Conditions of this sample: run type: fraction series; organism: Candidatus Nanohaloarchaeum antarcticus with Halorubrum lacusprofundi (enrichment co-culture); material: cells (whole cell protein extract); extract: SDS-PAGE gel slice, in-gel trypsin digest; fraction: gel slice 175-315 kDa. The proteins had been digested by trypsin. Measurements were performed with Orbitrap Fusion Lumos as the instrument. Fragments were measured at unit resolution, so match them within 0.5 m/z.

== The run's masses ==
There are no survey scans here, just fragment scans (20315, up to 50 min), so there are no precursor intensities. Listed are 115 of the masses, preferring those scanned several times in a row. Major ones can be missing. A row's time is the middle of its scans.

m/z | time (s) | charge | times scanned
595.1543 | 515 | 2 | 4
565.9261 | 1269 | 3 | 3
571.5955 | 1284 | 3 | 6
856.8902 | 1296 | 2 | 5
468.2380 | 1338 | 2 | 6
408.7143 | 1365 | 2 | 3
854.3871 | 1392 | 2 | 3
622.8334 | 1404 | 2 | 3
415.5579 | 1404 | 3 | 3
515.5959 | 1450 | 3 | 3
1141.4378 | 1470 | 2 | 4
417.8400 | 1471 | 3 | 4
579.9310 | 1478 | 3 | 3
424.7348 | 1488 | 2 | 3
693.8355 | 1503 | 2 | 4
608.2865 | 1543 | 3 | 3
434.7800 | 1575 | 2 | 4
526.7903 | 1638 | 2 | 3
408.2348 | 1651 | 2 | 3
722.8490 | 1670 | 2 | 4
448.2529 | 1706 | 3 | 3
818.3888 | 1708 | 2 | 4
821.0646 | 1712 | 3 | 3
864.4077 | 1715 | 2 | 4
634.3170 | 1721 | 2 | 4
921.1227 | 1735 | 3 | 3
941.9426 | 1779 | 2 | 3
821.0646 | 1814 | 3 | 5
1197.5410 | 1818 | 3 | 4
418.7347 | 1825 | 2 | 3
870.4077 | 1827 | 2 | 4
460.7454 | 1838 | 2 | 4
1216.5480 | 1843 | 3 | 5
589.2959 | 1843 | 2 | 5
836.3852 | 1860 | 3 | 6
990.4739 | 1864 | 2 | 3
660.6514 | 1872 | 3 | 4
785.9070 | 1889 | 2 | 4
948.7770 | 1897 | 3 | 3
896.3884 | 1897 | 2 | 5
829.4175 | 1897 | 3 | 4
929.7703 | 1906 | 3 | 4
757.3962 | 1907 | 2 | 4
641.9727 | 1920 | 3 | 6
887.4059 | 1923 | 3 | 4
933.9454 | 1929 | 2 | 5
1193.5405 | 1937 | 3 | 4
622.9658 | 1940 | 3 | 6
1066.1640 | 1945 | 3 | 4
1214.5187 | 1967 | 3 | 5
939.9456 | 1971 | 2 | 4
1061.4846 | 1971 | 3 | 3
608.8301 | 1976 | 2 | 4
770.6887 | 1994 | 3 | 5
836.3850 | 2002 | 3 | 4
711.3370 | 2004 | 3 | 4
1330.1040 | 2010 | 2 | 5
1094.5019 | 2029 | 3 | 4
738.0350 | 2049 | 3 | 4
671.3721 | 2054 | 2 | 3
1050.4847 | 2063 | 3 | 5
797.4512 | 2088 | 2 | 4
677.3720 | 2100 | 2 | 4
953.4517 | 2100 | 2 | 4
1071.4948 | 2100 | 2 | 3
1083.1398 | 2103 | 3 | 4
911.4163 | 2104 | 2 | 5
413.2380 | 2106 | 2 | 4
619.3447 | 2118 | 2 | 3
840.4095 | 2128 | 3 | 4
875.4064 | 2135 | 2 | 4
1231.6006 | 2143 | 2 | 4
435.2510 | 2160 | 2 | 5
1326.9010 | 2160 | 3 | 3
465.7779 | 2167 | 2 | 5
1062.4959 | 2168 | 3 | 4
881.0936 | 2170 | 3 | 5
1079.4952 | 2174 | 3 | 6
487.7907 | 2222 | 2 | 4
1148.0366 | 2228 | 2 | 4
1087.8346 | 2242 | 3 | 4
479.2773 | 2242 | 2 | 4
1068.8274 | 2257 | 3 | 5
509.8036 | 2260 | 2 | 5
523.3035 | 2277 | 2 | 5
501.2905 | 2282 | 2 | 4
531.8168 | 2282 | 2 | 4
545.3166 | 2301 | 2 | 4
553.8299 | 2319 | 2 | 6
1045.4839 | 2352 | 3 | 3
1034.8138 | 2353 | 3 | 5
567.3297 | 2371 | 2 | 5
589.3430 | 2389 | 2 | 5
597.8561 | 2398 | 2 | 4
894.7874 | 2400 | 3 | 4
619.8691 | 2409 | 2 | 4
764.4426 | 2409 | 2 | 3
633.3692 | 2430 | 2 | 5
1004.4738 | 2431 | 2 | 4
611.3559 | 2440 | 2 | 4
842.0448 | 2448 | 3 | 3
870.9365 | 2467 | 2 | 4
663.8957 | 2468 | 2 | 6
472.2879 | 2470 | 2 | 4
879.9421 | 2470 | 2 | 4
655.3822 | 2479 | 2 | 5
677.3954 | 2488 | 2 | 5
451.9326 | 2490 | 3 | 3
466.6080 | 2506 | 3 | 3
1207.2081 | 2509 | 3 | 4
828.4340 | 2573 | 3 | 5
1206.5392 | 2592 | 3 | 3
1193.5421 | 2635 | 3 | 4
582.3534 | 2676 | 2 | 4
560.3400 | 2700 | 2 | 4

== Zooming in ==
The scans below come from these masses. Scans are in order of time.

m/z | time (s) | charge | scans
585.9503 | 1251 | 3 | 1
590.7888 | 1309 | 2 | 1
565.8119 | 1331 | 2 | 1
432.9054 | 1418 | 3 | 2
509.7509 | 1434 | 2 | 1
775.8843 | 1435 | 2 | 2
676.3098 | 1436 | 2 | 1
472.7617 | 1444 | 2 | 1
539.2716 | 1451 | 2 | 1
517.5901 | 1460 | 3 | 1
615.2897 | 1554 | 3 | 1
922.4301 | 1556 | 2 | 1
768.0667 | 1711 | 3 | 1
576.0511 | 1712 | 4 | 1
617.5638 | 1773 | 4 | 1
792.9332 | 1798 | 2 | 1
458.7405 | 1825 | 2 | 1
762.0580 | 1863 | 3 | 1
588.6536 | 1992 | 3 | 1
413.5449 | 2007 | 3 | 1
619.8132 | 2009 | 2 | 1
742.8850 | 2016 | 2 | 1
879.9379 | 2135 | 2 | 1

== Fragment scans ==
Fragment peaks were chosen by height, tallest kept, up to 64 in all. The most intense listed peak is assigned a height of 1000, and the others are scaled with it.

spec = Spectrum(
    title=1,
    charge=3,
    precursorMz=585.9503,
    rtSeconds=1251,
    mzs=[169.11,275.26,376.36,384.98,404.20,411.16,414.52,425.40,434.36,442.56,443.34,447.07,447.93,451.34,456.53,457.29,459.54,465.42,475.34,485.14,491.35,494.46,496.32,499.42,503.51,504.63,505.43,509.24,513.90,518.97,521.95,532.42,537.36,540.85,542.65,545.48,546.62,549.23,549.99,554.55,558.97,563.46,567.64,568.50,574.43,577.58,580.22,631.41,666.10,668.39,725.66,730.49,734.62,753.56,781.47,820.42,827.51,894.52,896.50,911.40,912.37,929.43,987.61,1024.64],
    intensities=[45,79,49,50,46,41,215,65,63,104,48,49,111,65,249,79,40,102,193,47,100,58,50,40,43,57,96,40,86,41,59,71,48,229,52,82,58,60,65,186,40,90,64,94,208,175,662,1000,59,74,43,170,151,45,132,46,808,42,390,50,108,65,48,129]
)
What it could be:
1. QC(cam)HKNTC(cam)PVGVATQR, 99%
Labelled peaks: 404.20 = y3 | 414.52 = y8^2 | 456.53 = b7-18^2 | 465.42 = b7^2 | 475.34 = y4 | 494.46 = y9^2 | 513.90 = b8^2 | 554.55 = b9-18^2 | 563.46 = b9^2 | 574.43 = y5 | 580.22 = prec-18^3 | 631.41 = y6 | 666.10 = y12^2 | 668.39 = b5 | 730.49 = y7 | 734.62 = y13^2 | 827.51 = y8 | 911.40 = b7-18 | 912.37 = b7-17 | 929.43 = b7 | 987.61 = y9

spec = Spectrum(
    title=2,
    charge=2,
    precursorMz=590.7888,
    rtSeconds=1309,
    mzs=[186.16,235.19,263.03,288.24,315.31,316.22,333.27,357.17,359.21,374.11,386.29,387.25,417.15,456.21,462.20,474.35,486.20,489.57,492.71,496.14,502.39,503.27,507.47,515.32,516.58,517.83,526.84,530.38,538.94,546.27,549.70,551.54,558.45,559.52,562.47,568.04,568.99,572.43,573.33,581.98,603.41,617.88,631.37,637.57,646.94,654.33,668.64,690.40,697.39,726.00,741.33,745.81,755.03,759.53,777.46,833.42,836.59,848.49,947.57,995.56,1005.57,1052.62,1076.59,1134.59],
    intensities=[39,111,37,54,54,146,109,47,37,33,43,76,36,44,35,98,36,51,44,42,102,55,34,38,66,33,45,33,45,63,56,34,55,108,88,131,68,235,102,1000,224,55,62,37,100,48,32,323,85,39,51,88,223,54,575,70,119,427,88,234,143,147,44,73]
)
What it could be:
1. QGFASSTQQAR, 99%
Labelled peaks: 186.16 = b2 | 315.31 = b3-18 | 316.22 = b3-17 | 333.27 = b3 | 357.17 = y3-17 | 386.29 = b4-18 | 387.25 = b4-17 | 474.35 = b5-17 | 502.39 = y4 | 526.84 = y10^2 | 581.98 = prec-18^2 | 603.41 = y5 | 690.40 = y6 | 759.53 = y7-18 | 777.46 = y7 | 848.49 = y8 | 995.56 = y9 | 1052.62 = y10

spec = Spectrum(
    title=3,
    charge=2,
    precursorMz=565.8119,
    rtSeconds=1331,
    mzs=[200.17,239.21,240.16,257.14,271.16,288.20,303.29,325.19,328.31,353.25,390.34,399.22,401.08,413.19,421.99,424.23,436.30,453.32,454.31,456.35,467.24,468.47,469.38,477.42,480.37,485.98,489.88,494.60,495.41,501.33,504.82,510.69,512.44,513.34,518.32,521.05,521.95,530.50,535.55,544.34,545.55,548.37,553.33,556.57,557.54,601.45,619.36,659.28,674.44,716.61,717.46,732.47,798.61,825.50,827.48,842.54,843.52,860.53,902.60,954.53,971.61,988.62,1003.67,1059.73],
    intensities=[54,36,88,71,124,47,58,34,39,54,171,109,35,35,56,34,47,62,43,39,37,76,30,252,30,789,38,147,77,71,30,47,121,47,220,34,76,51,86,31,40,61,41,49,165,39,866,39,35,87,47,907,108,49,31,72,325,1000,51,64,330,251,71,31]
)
What it could be:
1. AAQQLTQSGVK, 99%
Labelled peaks: 271.16 = b3 | 303.29 = y3 | 390.34 = y4 | 399.22 = b4 | 485.98 = y9-18^2 | 501.33 = y5-17 | 512.44 = b5 | 513.34 = b5 M+1 | 518.32 = y5 | 601.45 = y6-18 | 619.36 = y6 | 732.47 = y7 | 842.54 = y8-18 | 843.52 = y8-17 | 860.53 = y8 | 988.62 = y9 | 1059.73 = y10

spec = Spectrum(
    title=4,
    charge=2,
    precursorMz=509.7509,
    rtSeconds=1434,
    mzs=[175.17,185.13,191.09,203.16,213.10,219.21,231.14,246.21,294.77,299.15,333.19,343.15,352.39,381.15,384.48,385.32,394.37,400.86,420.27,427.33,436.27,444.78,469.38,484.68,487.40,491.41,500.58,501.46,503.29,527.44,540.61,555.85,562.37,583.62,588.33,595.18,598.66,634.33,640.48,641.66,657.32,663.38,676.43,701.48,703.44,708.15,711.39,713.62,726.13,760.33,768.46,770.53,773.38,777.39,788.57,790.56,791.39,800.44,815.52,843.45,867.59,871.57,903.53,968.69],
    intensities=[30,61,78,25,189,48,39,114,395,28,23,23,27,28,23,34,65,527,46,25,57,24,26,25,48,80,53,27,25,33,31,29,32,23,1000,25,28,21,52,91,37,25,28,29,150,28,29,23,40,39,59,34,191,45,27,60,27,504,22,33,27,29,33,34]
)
What it could be:
1. FAPDPASSAR, 99%
Labelled peaks: 175.17 = y1 | 191.09 = a2 | 219.21 = b2 | 246.21 = y2 | 294.77 = y6^2 | 333.19 = y3 | 400.86 = y8^2 | 420.27 = y4 | 588.33 = y6 | 703.44 = y7 | 773.38 = b8 | 800.44 = y8

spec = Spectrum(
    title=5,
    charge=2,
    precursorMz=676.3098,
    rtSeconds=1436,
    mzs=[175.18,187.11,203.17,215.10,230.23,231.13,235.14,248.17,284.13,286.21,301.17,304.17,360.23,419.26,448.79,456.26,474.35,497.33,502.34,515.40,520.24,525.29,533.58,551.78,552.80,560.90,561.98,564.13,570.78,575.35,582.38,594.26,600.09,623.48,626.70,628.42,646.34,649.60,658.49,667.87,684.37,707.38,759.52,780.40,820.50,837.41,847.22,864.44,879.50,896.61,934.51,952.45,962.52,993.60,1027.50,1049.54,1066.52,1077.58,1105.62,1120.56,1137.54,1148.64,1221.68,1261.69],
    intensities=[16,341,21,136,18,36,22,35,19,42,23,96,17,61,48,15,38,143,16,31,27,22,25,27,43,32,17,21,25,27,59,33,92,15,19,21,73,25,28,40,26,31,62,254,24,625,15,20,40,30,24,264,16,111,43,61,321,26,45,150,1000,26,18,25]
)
What it could be:
1. TIANDGPTYDER, 99%
Labelled peaks: 175.18 = y1 | 187.11 = a2 | 215.10 = b2 | 304.17 = y2 | 419.26 = y3 | 497.33 = b5-18 | 515.40 = b5 | 582.38 = y4 | 780.40 = y6 | 837.41 = y7 | 934.51 = y8-18 | 952.45 = y8 | 1049.54 = y9-17 | 1066.52 = y9 | 1120.56 = y10-17 | 1137.54 = y10

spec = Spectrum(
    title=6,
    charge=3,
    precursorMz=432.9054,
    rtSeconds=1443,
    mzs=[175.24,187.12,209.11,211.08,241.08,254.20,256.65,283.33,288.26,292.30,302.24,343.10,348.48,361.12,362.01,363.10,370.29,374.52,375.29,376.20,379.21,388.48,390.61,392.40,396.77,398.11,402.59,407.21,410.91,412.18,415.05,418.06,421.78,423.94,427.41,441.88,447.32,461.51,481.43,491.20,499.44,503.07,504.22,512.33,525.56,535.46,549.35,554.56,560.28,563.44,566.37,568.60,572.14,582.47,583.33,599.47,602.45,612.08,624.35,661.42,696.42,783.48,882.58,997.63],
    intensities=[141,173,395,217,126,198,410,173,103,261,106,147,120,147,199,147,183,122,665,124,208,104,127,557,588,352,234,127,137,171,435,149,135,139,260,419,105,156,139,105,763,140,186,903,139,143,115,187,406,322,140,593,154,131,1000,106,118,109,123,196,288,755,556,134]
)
What it could be:
1. SVIDAPPAGSRAR, 35%
2. other, 65%
Labelled peaks: 175.24 = y1 | 187.12 = b2 | 292.30 = b6^2 | 415.05 = b4 | 441.88 = y9^2 | 499.44 = y10^2 | 583.33 = b6 | 882.58 = y9 | 997.63 = y10

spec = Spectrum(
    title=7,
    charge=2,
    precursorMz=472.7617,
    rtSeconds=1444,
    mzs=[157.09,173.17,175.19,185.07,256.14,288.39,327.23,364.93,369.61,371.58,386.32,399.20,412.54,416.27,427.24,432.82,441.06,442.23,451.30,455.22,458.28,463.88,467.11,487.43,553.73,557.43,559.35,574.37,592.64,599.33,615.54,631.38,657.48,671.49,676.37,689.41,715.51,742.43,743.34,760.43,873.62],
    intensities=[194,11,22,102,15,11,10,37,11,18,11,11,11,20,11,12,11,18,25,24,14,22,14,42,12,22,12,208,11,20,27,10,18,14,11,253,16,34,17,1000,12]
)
What it could be:
1. AIADSAQIR, 99%
Labelled peaks: 157.09 = a2 or y1-18 | 175.19 = y1 | 185.07 = b2 | 416.27 = y3 | 463.88 = prec-18^2 | 487.43 = y4 | 557.43 = y5-17 | 574.37 = y5 | 689.41 = y6 | 760.43 = y7

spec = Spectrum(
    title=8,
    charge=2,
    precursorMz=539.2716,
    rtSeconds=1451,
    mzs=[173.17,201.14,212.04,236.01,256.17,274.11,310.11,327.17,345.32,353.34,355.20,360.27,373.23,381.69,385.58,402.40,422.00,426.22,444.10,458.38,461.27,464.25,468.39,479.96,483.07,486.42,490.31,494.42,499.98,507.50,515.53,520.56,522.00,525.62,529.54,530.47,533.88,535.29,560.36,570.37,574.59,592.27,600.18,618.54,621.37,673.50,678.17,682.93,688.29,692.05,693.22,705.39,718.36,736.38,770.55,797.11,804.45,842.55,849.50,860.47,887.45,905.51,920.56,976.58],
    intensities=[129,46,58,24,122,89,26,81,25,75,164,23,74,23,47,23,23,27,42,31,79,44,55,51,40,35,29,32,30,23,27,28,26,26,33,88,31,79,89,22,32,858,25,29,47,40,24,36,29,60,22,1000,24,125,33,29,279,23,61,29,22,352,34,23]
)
What it could be:
1. TATVIGAC(cam)ER, 99%
Labelled peaks: 173.17 = b2 | 256.17 = b3-18 | 274.11 = b3 | 345.32 = a4 | 355.20 = b4-18 | 373.23 = b4 | 458.38 = a5 | 464.25 = y3 | 468.39 = b5-18 | 486.42 = b5 | 530.47 = prec-18^2 | 535.29 = y4 | 592.27 = y5 | 705.39 = y6 | 804.45 = y7 | 887.45 = y8-18 | 905.51 = y8 | 976.58 = y9

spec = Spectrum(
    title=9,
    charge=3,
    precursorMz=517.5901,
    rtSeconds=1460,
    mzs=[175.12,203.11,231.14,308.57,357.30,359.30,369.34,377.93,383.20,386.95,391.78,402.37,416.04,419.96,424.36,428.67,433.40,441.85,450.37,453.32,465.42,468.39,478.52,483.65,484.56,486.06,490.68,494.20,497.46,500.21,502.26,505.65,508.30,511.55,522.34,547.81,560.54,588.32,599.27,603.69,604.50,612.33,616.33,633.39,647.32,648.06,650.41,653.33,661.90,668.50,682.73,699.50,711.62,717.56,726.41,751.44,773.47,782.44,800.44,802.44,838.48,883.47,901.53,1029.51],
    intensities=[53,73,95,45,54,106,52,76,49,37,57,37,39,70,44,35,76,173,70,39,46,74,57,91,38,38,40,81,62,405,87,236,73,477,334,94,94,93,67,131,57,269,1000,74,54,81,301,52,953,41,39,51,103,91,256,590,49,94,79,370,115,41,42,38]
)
What it could be:
1. TREDNPSTQYALR, 99%
Labelled peaks: 175.12 = y1 | 357.30 = b6^2 | 359.30 = y3 | 419.96 = y7^2 | 468.39 = y8^2 | 502.26 = b4 | 511.55 = prec-18^3 | 522.34 = y4 | 599.27 = b5-17 | 616.33 = b5 | 633.39 = y5-17 | 647.32 = y11^2 | 650.41 = y5 | 751.44 = y6 | 782.44 = b7-18 | 800.44 = b7 | 838.48 = y7 | 883.47 = b8-18 | 901.53 = b8 | 1029.51 = b9

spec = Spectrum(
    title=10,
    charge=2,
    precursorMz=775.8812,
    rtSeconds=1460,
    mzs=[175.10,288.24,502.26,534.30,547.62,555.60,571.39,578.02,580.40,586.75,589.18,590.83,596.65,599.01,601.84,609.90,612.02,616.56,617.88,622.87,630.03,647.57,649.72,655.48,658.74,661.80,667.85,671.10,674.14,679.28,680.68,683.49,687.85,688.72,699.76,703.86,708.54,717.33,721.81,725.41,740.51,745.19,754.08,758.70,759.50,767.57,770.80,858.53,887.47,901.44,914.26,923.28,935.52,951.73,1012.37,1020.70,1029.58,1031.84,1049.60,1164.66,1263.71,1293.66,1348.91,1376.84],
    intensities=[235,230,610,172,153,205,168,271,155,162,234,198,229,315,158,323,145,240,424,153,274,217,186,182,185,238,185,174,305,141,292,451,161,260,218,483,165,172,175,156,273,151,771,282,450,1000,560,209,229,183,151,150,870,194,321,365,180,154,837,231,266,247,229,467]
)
Same neutral mass as scan 9, at another charge and at about the same time. The peaks in common include that scan's b4, b8, b9, y1 and y11^2.
What it could be:
1. TREDNPSTQYALR, 99%
Labelled peaks: 175.10 = y1 | 288.24 = y2 | 502.26 = b4 | 647.57 = y11^2 | 725.41 = y12^2 | 901.44 = b8 | 935.52 = y8 | 1029.58 = b9 | 1049.60 = y9 | 1164.66 = y10 | 1263.71 = b11 | 1293.66 = y11 | 1376.84 = b12

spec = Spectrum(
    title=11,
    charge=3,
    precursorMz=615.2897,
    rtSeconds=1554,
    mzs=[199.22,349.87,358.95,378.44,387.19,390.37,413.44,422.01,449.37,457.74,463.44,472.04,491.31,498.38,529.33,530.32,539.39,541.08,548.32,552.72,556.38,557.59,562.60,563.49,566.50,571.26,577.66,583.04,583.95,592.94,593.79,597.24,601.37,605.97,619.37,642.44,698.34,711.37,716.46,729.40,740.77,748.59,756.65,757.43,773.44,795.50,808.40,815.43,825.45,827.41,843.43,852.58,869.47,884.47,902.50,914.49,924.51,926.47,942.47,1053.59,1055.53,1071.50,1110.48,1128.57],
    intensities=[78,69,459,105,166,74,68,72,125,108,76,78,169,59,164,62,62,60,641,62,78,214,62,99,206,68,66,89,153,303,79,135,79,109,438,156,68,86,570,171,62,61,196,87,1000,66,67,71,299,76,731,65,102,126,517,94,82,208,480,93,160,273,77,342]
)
What it could be:
1. FEHDLSNVEGPAGTTNR, 99%
Labelled peaks: 358.95 = y7^2 | 378.44 = y8-18^2 | 387.19 = y8^2 | 390.37 = y3 | 472.04 = b8^2 | 491.31 = y4 | 529.33 = b4 | 548.32 = y5 | 566.50 = y16^3 | 592.94 = y12-18^2 | 601.37 = y6-18 | 619.37 = y6 | 642.44 = b5 | 698.34 = y7-18 | 711.37 = b6-18 | 716.46 = y7 | 729.40 = b6 | 773.44 = y8 | 815.43 = a7 | 825.45 = b7-18 | 843.43 = b7 | 884.47 = y9-18 | 902.50 = y9 | 924.51 = b8-18 | 942.47 = b8 | 1071.50 = b9 | 1110.48 = b10-18 | 1128.57 = b10

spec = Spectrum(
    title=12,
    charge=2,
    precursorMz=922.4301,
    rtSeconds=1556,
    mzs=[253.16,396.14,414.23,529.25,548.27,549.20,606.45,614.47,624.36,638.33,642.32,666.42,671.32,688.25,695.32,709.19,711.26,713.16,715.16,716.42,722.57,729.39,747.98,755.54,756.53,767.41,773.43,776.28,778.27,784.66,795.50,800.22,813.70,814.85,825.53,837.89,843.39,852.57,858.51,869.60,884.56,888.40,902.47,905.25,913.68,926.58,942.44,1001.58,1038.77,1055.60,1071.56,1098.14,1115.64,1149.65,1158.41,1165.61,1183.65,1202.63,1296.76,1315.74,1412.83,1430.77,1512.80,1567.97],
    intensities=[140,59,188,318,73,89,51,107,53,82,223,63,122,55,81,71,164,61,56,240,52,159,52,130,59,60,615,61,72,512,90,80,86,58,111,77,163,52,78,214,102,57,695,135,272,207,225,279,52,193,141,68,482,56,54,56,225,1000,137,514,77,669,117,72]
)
The same neutral mass as scan 11, at another charge and at about the same time. Recurring here: that scan's b6, b7, b8, b9, y5, y7, y8 and y9.
What it could be:
1. FEHDLSNVEGPAGTTNR, 99%
Labelled peaks: 396.14 = b3-18 | 414.23 = b3 | 529.25 = b4 | 548.27 = y5 | 614.47 = a5 | 624.36 = b5-18 | 642.32 = b5 | 711.26 = b6-18 | 716.42 = y7 | 729.39 = b6 | 773.43 = y8 | 784.66 = y15^2 | 825.53 = b7-18 | 843.39 = b7 | 884.56 = y9-18 | 902.47 = y9 | 913.68 = prec-18^2 | 942.44 = b8 | 1001.58 = y10 | 1071.56 = b9 | 1115.64 = y11 | 1202.63 = y12 | 1296.76 = b12 | 1315.74 = y13 | 1412.83 = y14-18 | 1430.77 = y14

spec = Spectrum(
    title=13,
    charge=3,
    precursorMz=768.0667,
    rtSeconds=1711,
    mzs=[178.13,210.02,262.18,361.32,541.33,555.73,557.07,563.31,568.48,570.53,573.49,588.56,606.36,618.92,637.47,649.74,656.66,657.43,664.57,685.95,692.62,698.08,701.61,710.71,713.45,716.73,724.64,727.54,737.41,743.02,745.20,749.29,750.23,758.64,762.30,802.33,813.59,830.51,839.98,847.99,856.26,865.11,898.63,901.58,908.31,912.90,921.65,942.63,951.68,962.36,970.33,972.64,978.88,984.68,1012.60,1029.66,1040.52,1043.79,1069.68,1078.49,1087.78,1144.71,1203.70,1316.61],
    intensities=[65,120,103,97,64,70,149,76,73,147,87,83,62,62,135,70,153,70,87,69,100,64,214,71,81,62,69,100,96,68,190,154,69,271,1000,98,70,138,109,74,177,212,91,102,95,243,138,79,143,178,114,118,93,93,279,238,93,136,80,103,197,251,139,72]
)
What it could be:
1. QSEFNRGPLKGDAAAGELVVDK via the M+1 peak, 99%
Labelled peaks: 262.18 = y2 | 361.32 = y3 | 573.49 = y5 | 606.36 = b5 | 656.66 = b12-18^2 | 727.54 = b14-18^2 | 813.59 = y8-17 | 830.51 = y8 | 856.26 = b17-18^2 | 865.11 = b17^2 | 898.63 = b8-18 | 901.58 = y9 | 921.65 = b18^2 | 972.64 = y10 | 1012.60 = b9-17 | 1029.66 = b9 | 1043.79 = y20^2 | 1078.49 = b21^2 or y21-18^2 | 1144.71 = y12

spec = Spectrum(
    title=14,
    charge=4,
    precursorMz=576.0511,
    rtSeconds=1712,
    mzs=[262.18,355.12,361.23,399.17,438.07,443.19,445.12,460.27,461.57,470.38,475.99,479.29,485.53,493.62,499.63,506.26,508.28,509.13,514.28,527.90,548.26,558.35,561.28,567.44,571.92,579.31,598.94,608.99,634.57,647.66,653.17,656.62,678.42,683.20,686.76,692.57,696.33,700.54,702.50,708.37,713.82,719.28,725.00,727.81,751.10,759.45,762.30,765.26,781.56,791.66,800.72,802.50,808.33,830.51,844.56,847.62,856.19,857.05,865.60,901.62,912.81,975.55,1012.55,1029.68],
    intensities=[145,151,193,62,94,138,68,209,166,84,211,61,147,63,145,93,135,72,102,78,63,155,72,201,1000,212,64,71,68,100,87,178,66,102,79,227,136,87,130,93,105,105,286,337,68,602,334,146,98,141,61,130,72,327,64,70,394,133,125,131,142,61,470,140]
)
What it could be:
1. QSEFNRGPLKGDAAAGELVVDK, 99%
Labelled peaks: 262.18 = y2 | 361.23 = y3 | 460.27 = y4 | 571.92 = prec-18^4 | 579.31 = b10^2 | 598.94 = b11-18^2 | 696.33 = y20^3 | 702.50 = y6 | 759.45 = y7 | 762.30 = b6 | 830.51 = y8 | 856.19 = b17-18^2 | 901.62 = y9 | 1012.55 = b9-17 | 1029.68 = b9

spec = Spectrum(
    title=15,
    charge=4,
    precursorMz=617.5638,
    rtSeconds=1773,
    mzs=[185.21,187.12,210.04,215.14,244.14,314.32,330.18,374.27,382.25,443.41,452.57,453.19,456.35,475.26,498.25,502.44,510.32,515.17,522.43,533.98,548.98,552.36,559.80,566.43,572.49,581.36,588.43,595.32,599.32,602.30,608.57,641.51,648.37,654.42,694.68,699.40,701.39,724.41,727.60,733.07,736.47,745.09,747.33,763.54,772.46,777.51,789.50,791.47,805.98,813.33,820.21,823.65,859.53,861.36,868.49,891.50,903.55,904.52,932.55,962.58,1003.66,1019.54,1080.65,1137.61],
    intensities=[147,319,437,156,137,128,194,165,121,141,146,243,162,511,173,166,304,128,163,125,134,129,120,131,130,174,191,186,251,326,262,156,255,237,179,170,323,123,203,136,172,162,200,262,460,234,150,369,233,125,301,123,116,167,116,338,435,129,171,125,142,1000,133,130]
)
What it could be:
1. AALEAIDHKGDDLDVMAVSDRPK via the M+1 peak, 90%
Labelled peaks: 244.14 = y2 | 382.25 = y3-18 | 456.35 = b5 | 475.26 = b9^2 | 498.25 = y4-17 | 515.17 = y4 | 595.32 = y16^3 | 602.30 = y5 | 701.39 = y6 | 733.07 = b14^2 | 772.46 = y7 | 823.65 = y15^2 | 903.55 = y8 | 904.52 = y8 M+1

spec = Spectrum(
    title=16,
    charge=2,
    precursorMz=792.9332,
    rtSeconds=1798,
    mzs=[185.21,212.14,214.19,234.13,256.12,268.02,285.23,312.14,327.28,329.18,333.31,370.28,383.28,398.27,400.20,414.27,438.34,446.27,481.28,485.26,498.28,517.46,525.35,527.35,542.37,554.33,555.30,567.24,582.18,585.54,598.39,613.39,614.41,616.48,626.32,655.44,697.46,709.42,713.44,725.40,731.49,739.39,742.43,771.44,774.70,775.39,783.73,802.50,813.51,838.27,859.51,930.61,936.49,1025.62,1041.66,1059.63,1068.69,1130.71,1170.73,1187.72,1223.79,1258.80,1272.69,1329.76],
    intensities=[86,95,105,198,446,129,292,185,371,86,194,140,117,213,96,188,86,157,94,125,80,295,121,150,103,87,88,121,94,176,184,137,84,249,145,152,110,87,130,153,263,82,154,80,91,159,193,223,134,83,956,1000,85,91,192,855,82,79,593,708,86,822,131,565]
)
What it could be:
1. AAIAAQEAGADVAIVSK, 99%
Labelled peaks: 234.13 = y2 | 256.12 = b3 | 327.28 = b4 | 333.31 = y3 | 370.28 = a5 | 398.27 = b5 | 446.27 = y4 | 498.28 = a6 | 517.46 = y5 | 616.48 = y6 | 655.44 = b7 | 709.42 = b8-17 | 713.44 = y7-18 | 731.49 = y7 | 802.50 = y8 | 859.51 = y9 | 930.61 = y10 | 1041.66 = y11-18 | 1059.63 = y11 | 1068.69 = b12 | 1187.72 = y12 | 1258.80 = y13 | 1329.76 = y14

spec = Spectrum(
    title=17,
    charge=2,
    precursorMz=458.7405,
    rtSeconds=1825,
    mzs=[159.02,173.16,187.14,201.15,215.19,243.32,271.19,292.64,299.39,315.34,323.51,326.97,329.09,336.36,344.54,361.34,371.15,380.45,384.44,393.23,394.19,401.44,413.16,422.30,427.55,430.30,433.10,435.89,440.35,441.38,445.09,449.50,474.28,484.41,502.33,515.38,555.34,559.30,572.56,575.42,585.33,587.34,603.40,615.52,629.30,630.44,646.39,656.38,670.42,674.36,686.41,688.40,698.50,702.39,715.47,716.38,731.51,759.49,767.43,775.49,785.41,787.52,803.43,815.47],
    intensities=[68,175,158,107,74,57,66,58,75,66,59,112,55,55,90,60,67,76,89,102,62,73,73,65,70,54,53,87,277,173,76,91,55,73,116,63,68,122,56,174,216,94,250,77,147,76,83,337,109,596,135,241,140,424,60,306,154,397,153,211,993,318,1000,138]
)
What it could be: unidentified

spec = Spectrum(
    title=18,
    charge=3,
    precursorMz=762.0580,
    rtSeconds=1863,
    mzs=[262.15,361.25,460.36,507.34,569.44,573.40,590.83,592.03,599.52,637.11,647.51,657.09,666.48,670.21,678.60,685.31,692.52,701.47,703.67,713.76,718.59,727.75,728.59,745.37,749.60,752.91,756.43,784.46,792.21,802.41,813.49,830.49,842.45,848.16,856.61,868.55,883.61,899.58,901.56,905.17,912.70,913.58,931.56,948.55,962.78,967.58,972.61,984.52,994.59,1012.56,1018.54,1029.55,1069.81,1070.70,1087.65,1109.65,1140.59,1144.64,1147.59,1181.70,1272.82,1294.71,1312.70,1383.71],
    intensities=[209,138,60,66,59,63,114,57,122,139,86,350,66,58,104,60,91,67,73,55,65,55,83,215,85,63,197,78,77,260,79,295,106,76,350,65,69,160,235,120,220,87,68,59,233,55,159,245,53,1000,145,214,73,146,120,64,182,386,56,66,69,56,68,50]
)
Against scan 14, the neutral mass is about 17.02 Da lighter. The peaks in common include that scan's y2, y3, y4, y8 and y9. Moved by the same mass: scan 14's b6 to 745.37, b9 to 1012.56.
What it could be:
1. (pyro)-QSEFNRGPLKGDAAAGELVVDK, 99%
Labelled peaks: 262.15 = y2 | 361.25 = y3 | 460.36 = y4 | 573.40 = y5 | 599.52 = b11^2 | 637.11 = y13^2 | 657.09 = b12^2 | 692.52 = b13^2 | 745.37 = b6 | 756.43 = prec-18^3 | 784.46 = b7-18 | 792.21 = b16^2 | 802.41 = b7 | 813.49 = y8-17 | 830.49 = y8 | 856.61 = b17^2 | 883.61 = y9-18 | 899.58 = b8 | 901.56 = y9 | 962.78 = b19^2 | 972.61 = y10 | 984.52 = a9 | 994.59 = b9-18 | 1012.56 = b9 | 1069.81 = b21^2 | 1087.65 = y11 | 1140.59 = b10 | 1144.64 = y12 | 1272.82 = y13 | 1294.71 = b12-18 | 1312.70 = b12 | 1383.71 = b13

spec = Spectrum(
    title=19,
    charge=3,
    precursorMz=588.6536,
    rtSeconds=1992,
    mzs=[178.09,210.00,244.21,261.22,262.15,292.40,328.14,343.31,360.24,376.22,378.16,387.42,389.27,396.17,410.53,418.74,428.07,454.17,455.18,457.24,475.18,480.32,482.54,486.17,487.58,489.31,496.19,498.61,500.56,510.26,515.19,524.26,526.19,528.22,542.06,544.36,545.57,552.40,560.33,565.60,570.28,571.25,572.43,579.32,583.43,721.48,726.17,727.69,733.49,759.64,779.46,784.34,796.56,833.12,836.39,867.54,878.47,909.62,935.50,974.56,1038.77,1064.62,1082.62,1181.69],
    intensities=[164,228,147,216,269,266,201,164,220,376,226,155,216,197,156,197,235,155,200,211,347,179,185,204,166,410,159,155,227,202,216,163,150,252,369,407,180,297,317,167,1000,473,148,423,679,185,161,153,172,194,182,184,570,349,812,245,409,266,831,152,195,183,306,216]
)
What it could be:
1. VM(ox)NDLHEIGGVPVVLR, 99%
Labelled peaks: 292.40 = y5^2 | 387.42 = y3 | 542.06 = b10^2 | 583.43 = y5 | 721.48 = y7-18 | 726.17 = b6 | 759.64 = y14^2 | 796.56 = y8 | 833.12 = y15^2 | 909.62 = y9 | 1038.77 = y10 | 1082.62 = b10 | 1181.69 = b11

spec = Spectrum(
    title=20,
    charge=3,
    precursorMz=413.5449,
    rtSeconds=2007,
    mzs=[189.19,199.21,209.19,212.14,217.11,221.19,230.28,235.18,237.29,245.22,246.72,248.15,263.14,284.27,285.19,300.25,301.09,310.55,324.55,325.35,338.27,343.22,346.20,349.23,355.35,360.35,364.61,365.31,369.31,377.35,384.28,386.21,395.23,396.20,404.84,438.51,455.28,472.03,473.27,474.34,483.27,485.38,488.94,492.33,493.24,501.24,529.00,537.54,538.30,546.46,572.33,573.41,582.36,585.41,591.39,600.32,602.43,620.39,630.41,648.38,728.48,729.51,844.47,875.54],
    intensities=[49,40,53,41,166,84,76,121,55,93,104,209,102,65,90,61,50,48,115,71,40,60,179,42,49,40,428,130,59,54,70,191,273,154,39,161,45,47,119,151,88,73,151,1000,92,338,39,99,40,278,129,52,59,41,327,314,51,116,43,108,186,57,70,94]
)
What it could be:
1. FDTFHVPFTK, 99%
Labelled peaks: 230.28 = y2-18 | 235.18 = a2 | 245.22 = b2-18 | 246.72 = y4^2 | 248.15 = y2 | 263.14 = b2 | 324.55 = b5^2 | 346.20 = b3-18 | 364.61 = y6^2 or y9^3 | 377.35 = y3-18 | 395.23 = y3 | 438.51 = y7^2 | 474.34 = y4-18 | 483.27 = a4 | 488.94 = y8^2 | 492.33 = y4 | 546.46 = y9^2 | 591.39 = y5 | 648.38 = b5 | 728.48 = y6 | 729.51 = y6 M+1 | 844.47 = b7 | 875.54 = y7

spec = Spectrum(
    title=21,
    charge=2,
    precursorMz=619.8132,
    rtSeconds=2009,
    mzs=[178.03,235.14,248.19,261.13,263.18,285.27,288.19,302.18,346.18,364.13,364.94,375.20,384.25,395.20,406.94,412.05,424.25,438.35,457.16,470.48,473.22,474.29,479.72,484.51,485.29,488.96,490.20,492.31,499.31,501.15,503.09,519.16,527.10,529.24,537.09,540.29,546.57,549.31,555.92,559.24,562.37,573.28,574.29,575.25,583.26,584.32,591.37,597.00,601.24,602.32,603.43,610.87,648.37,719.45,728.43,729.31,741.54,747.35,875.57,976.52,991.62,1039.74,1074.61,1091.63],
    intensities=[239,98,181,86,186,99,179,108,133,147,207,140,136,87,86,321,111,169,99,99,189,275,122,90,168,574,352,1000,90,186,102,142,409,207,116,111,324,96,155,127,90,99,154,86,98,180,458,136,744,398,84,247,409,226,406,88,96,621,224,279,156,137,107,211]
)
The same neutral mass as scan 20, at another charge and at about the same time. Recurring here: that scan's y3, y4, y5, y6, y7, y7^2, y8^2 and y9^2.
What it could be:
1. FDTFHVPFTK, 99%
Labelled peaks: 235.14 = a2 | 248.19 = y2 | 263.18 = b2 | 346.18 = b3-18 | 364.13 = b3 | 364.94 = y6^2 | 395.20 = y3 | 438.35 = y7^2 | 474.29 = y4-18 | 488.96 = y8^2 | 492.31 = y4 | 546.57 = y9^2 | 591.37 = y5 | 610.87 = prec-18^2 | 648.37 = b5 | 728.43 = y6 | 729.31 = y6 M+1 | 747.35 = b6 | 875.57 = y7 | 976.52 = y8 | 991.62 = b8 | 1074.61 = b9-18 or y9-17 | 1091.63 = y9

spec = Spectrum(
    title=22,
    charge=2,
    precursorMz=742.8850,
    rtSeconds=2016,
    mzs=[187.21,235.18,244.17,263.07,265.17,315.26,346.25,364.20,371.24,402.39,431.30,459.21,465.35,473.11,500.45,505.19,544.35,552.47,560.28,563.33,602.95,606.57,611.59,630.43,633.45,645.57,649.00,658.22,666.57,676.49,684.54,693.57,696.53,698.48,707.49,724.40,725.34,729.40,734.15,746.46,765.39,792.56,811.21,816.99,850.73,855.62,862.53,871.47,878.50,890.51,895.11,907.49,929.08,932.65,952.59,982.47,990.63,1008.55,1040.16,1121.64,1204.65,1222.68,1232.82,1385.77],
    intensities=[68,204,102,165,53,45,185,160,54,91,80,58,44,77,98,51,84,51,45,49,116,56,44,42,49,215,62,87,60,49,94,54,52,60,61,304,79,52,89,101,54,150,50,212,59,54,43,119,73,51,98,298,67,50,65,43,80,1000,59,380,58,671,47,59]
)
What it could be:
1. VYTITDFTAASAPK, 99%
Labelled peaks: 235.18 = a2 | 244.17 = y2 | 263.07 = b2 | 315.26 = y3 | 346.25 = b3-18 | 364.20 = b3 | 402.39 = y4 | 459.21 = b4-18 | 544.35 = y6 | 560.28 = b5-18 | 602.95 = y12-18^2 | 645.57 = y7 | 684.54 = y13-18^2 | 734.15 = prec-18^2 | 792.56 = y8 | 890.51 = y9-17 | 907.49 = y9 | 990.63 = y10-18 | 1008.55 = y10 | 1121.64 = y11 | 1204.65 = y12-18 | 1222.68 = y12 | 1385.77 = y13

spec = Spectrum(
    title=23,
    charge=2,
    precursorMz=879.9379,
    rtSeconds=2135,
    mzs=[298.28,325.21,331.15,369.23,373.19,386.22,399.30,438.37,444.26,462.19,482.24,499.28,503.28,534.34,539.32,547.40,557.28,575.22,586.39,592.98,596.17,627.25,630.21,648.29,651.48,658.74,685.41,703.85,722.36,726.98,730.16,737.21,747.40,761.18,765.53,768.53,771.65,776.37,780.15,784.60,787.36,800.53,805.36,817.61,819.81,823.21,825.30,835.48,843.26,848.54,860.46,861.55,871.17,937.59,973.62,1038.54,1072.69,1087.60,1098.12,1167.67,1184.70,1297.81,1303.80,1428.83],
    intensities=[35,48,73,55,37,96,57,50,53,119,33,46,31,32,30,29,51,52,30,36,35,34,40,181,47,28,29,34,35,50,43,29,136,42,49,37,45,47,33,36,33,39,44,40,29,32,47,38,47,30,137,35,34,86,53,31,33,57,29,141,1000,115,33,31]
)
What it could be:
1. GSDAMIPNLLVNNGDTK, 99%
Labelled peaks: 331.15 = b4 | 444.26 = b5-18 | 462.19 = b5 | 534.34 = y5 | 557.28 = b6-18 | 575.22 = b6 | 592.98 = y11^2 | 630.21 = y6-18 | 648.29 = y6 | 747.40 = y7 | 860.46 = y8 | 861.55 = y8 M+1 | 973.62 = y9 | 1087.60 = y10 | 1167.67 = y11-17 | 1184.70 = y11 | 1297.81 = y12 | 1428.83 = y13

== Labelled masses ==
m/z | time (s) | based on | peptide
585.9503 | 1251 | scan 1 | QC(cam)HKNTC(cam)PVGVATQR
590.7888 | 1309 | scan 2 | QGFASSTQQAR
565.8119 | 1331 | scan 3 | AAQQLTQSGVK
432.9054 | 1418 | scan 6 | SVIDAPPAGSRAR (only a guess)
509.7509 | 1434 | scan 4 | FAPDPASSAR
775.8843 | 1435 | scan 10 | TREDNPSTQYALR
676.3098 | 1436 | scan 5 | TIANDGPTYDER
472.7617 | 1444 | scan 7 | AIADSAQIR
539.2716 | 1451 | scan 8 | TATVIGAC(cam)ER
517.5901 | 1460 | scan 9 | TREDNPSTQYALR
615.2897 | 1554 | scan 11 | FEHDLSNVEGPAGTTNR
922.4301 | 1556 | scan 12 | FEHDLSNVEGPAGTTNR
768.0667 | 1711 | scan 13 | QSEFNRGPLKGDAAAGELVVDK via the M+1 peak
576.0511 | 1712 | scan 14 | QSEFNRGPLKGDAAAGELVVDK
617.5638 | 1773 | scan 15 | AALEAIDHKGDDLDVMAVSDRPK via the M+1 peak
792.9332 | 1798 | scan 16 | AAIAAQEAGADVAIVSK
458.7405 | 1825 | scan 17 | unknown
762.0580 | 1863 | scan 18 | (pyro)-QSEFNRGPLKGDAAAGELVVDK
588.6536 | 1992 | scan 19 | VM(ox)NDLHEIGGVPVVLR
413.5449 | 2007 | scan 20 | FDTFHVPFTK
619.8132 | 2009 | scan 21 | FDTFHVPFTK
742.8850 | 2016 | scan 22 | VYTITDFTAASAPK
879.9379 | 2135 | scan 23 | GSDAMIPNLLVNNGDTK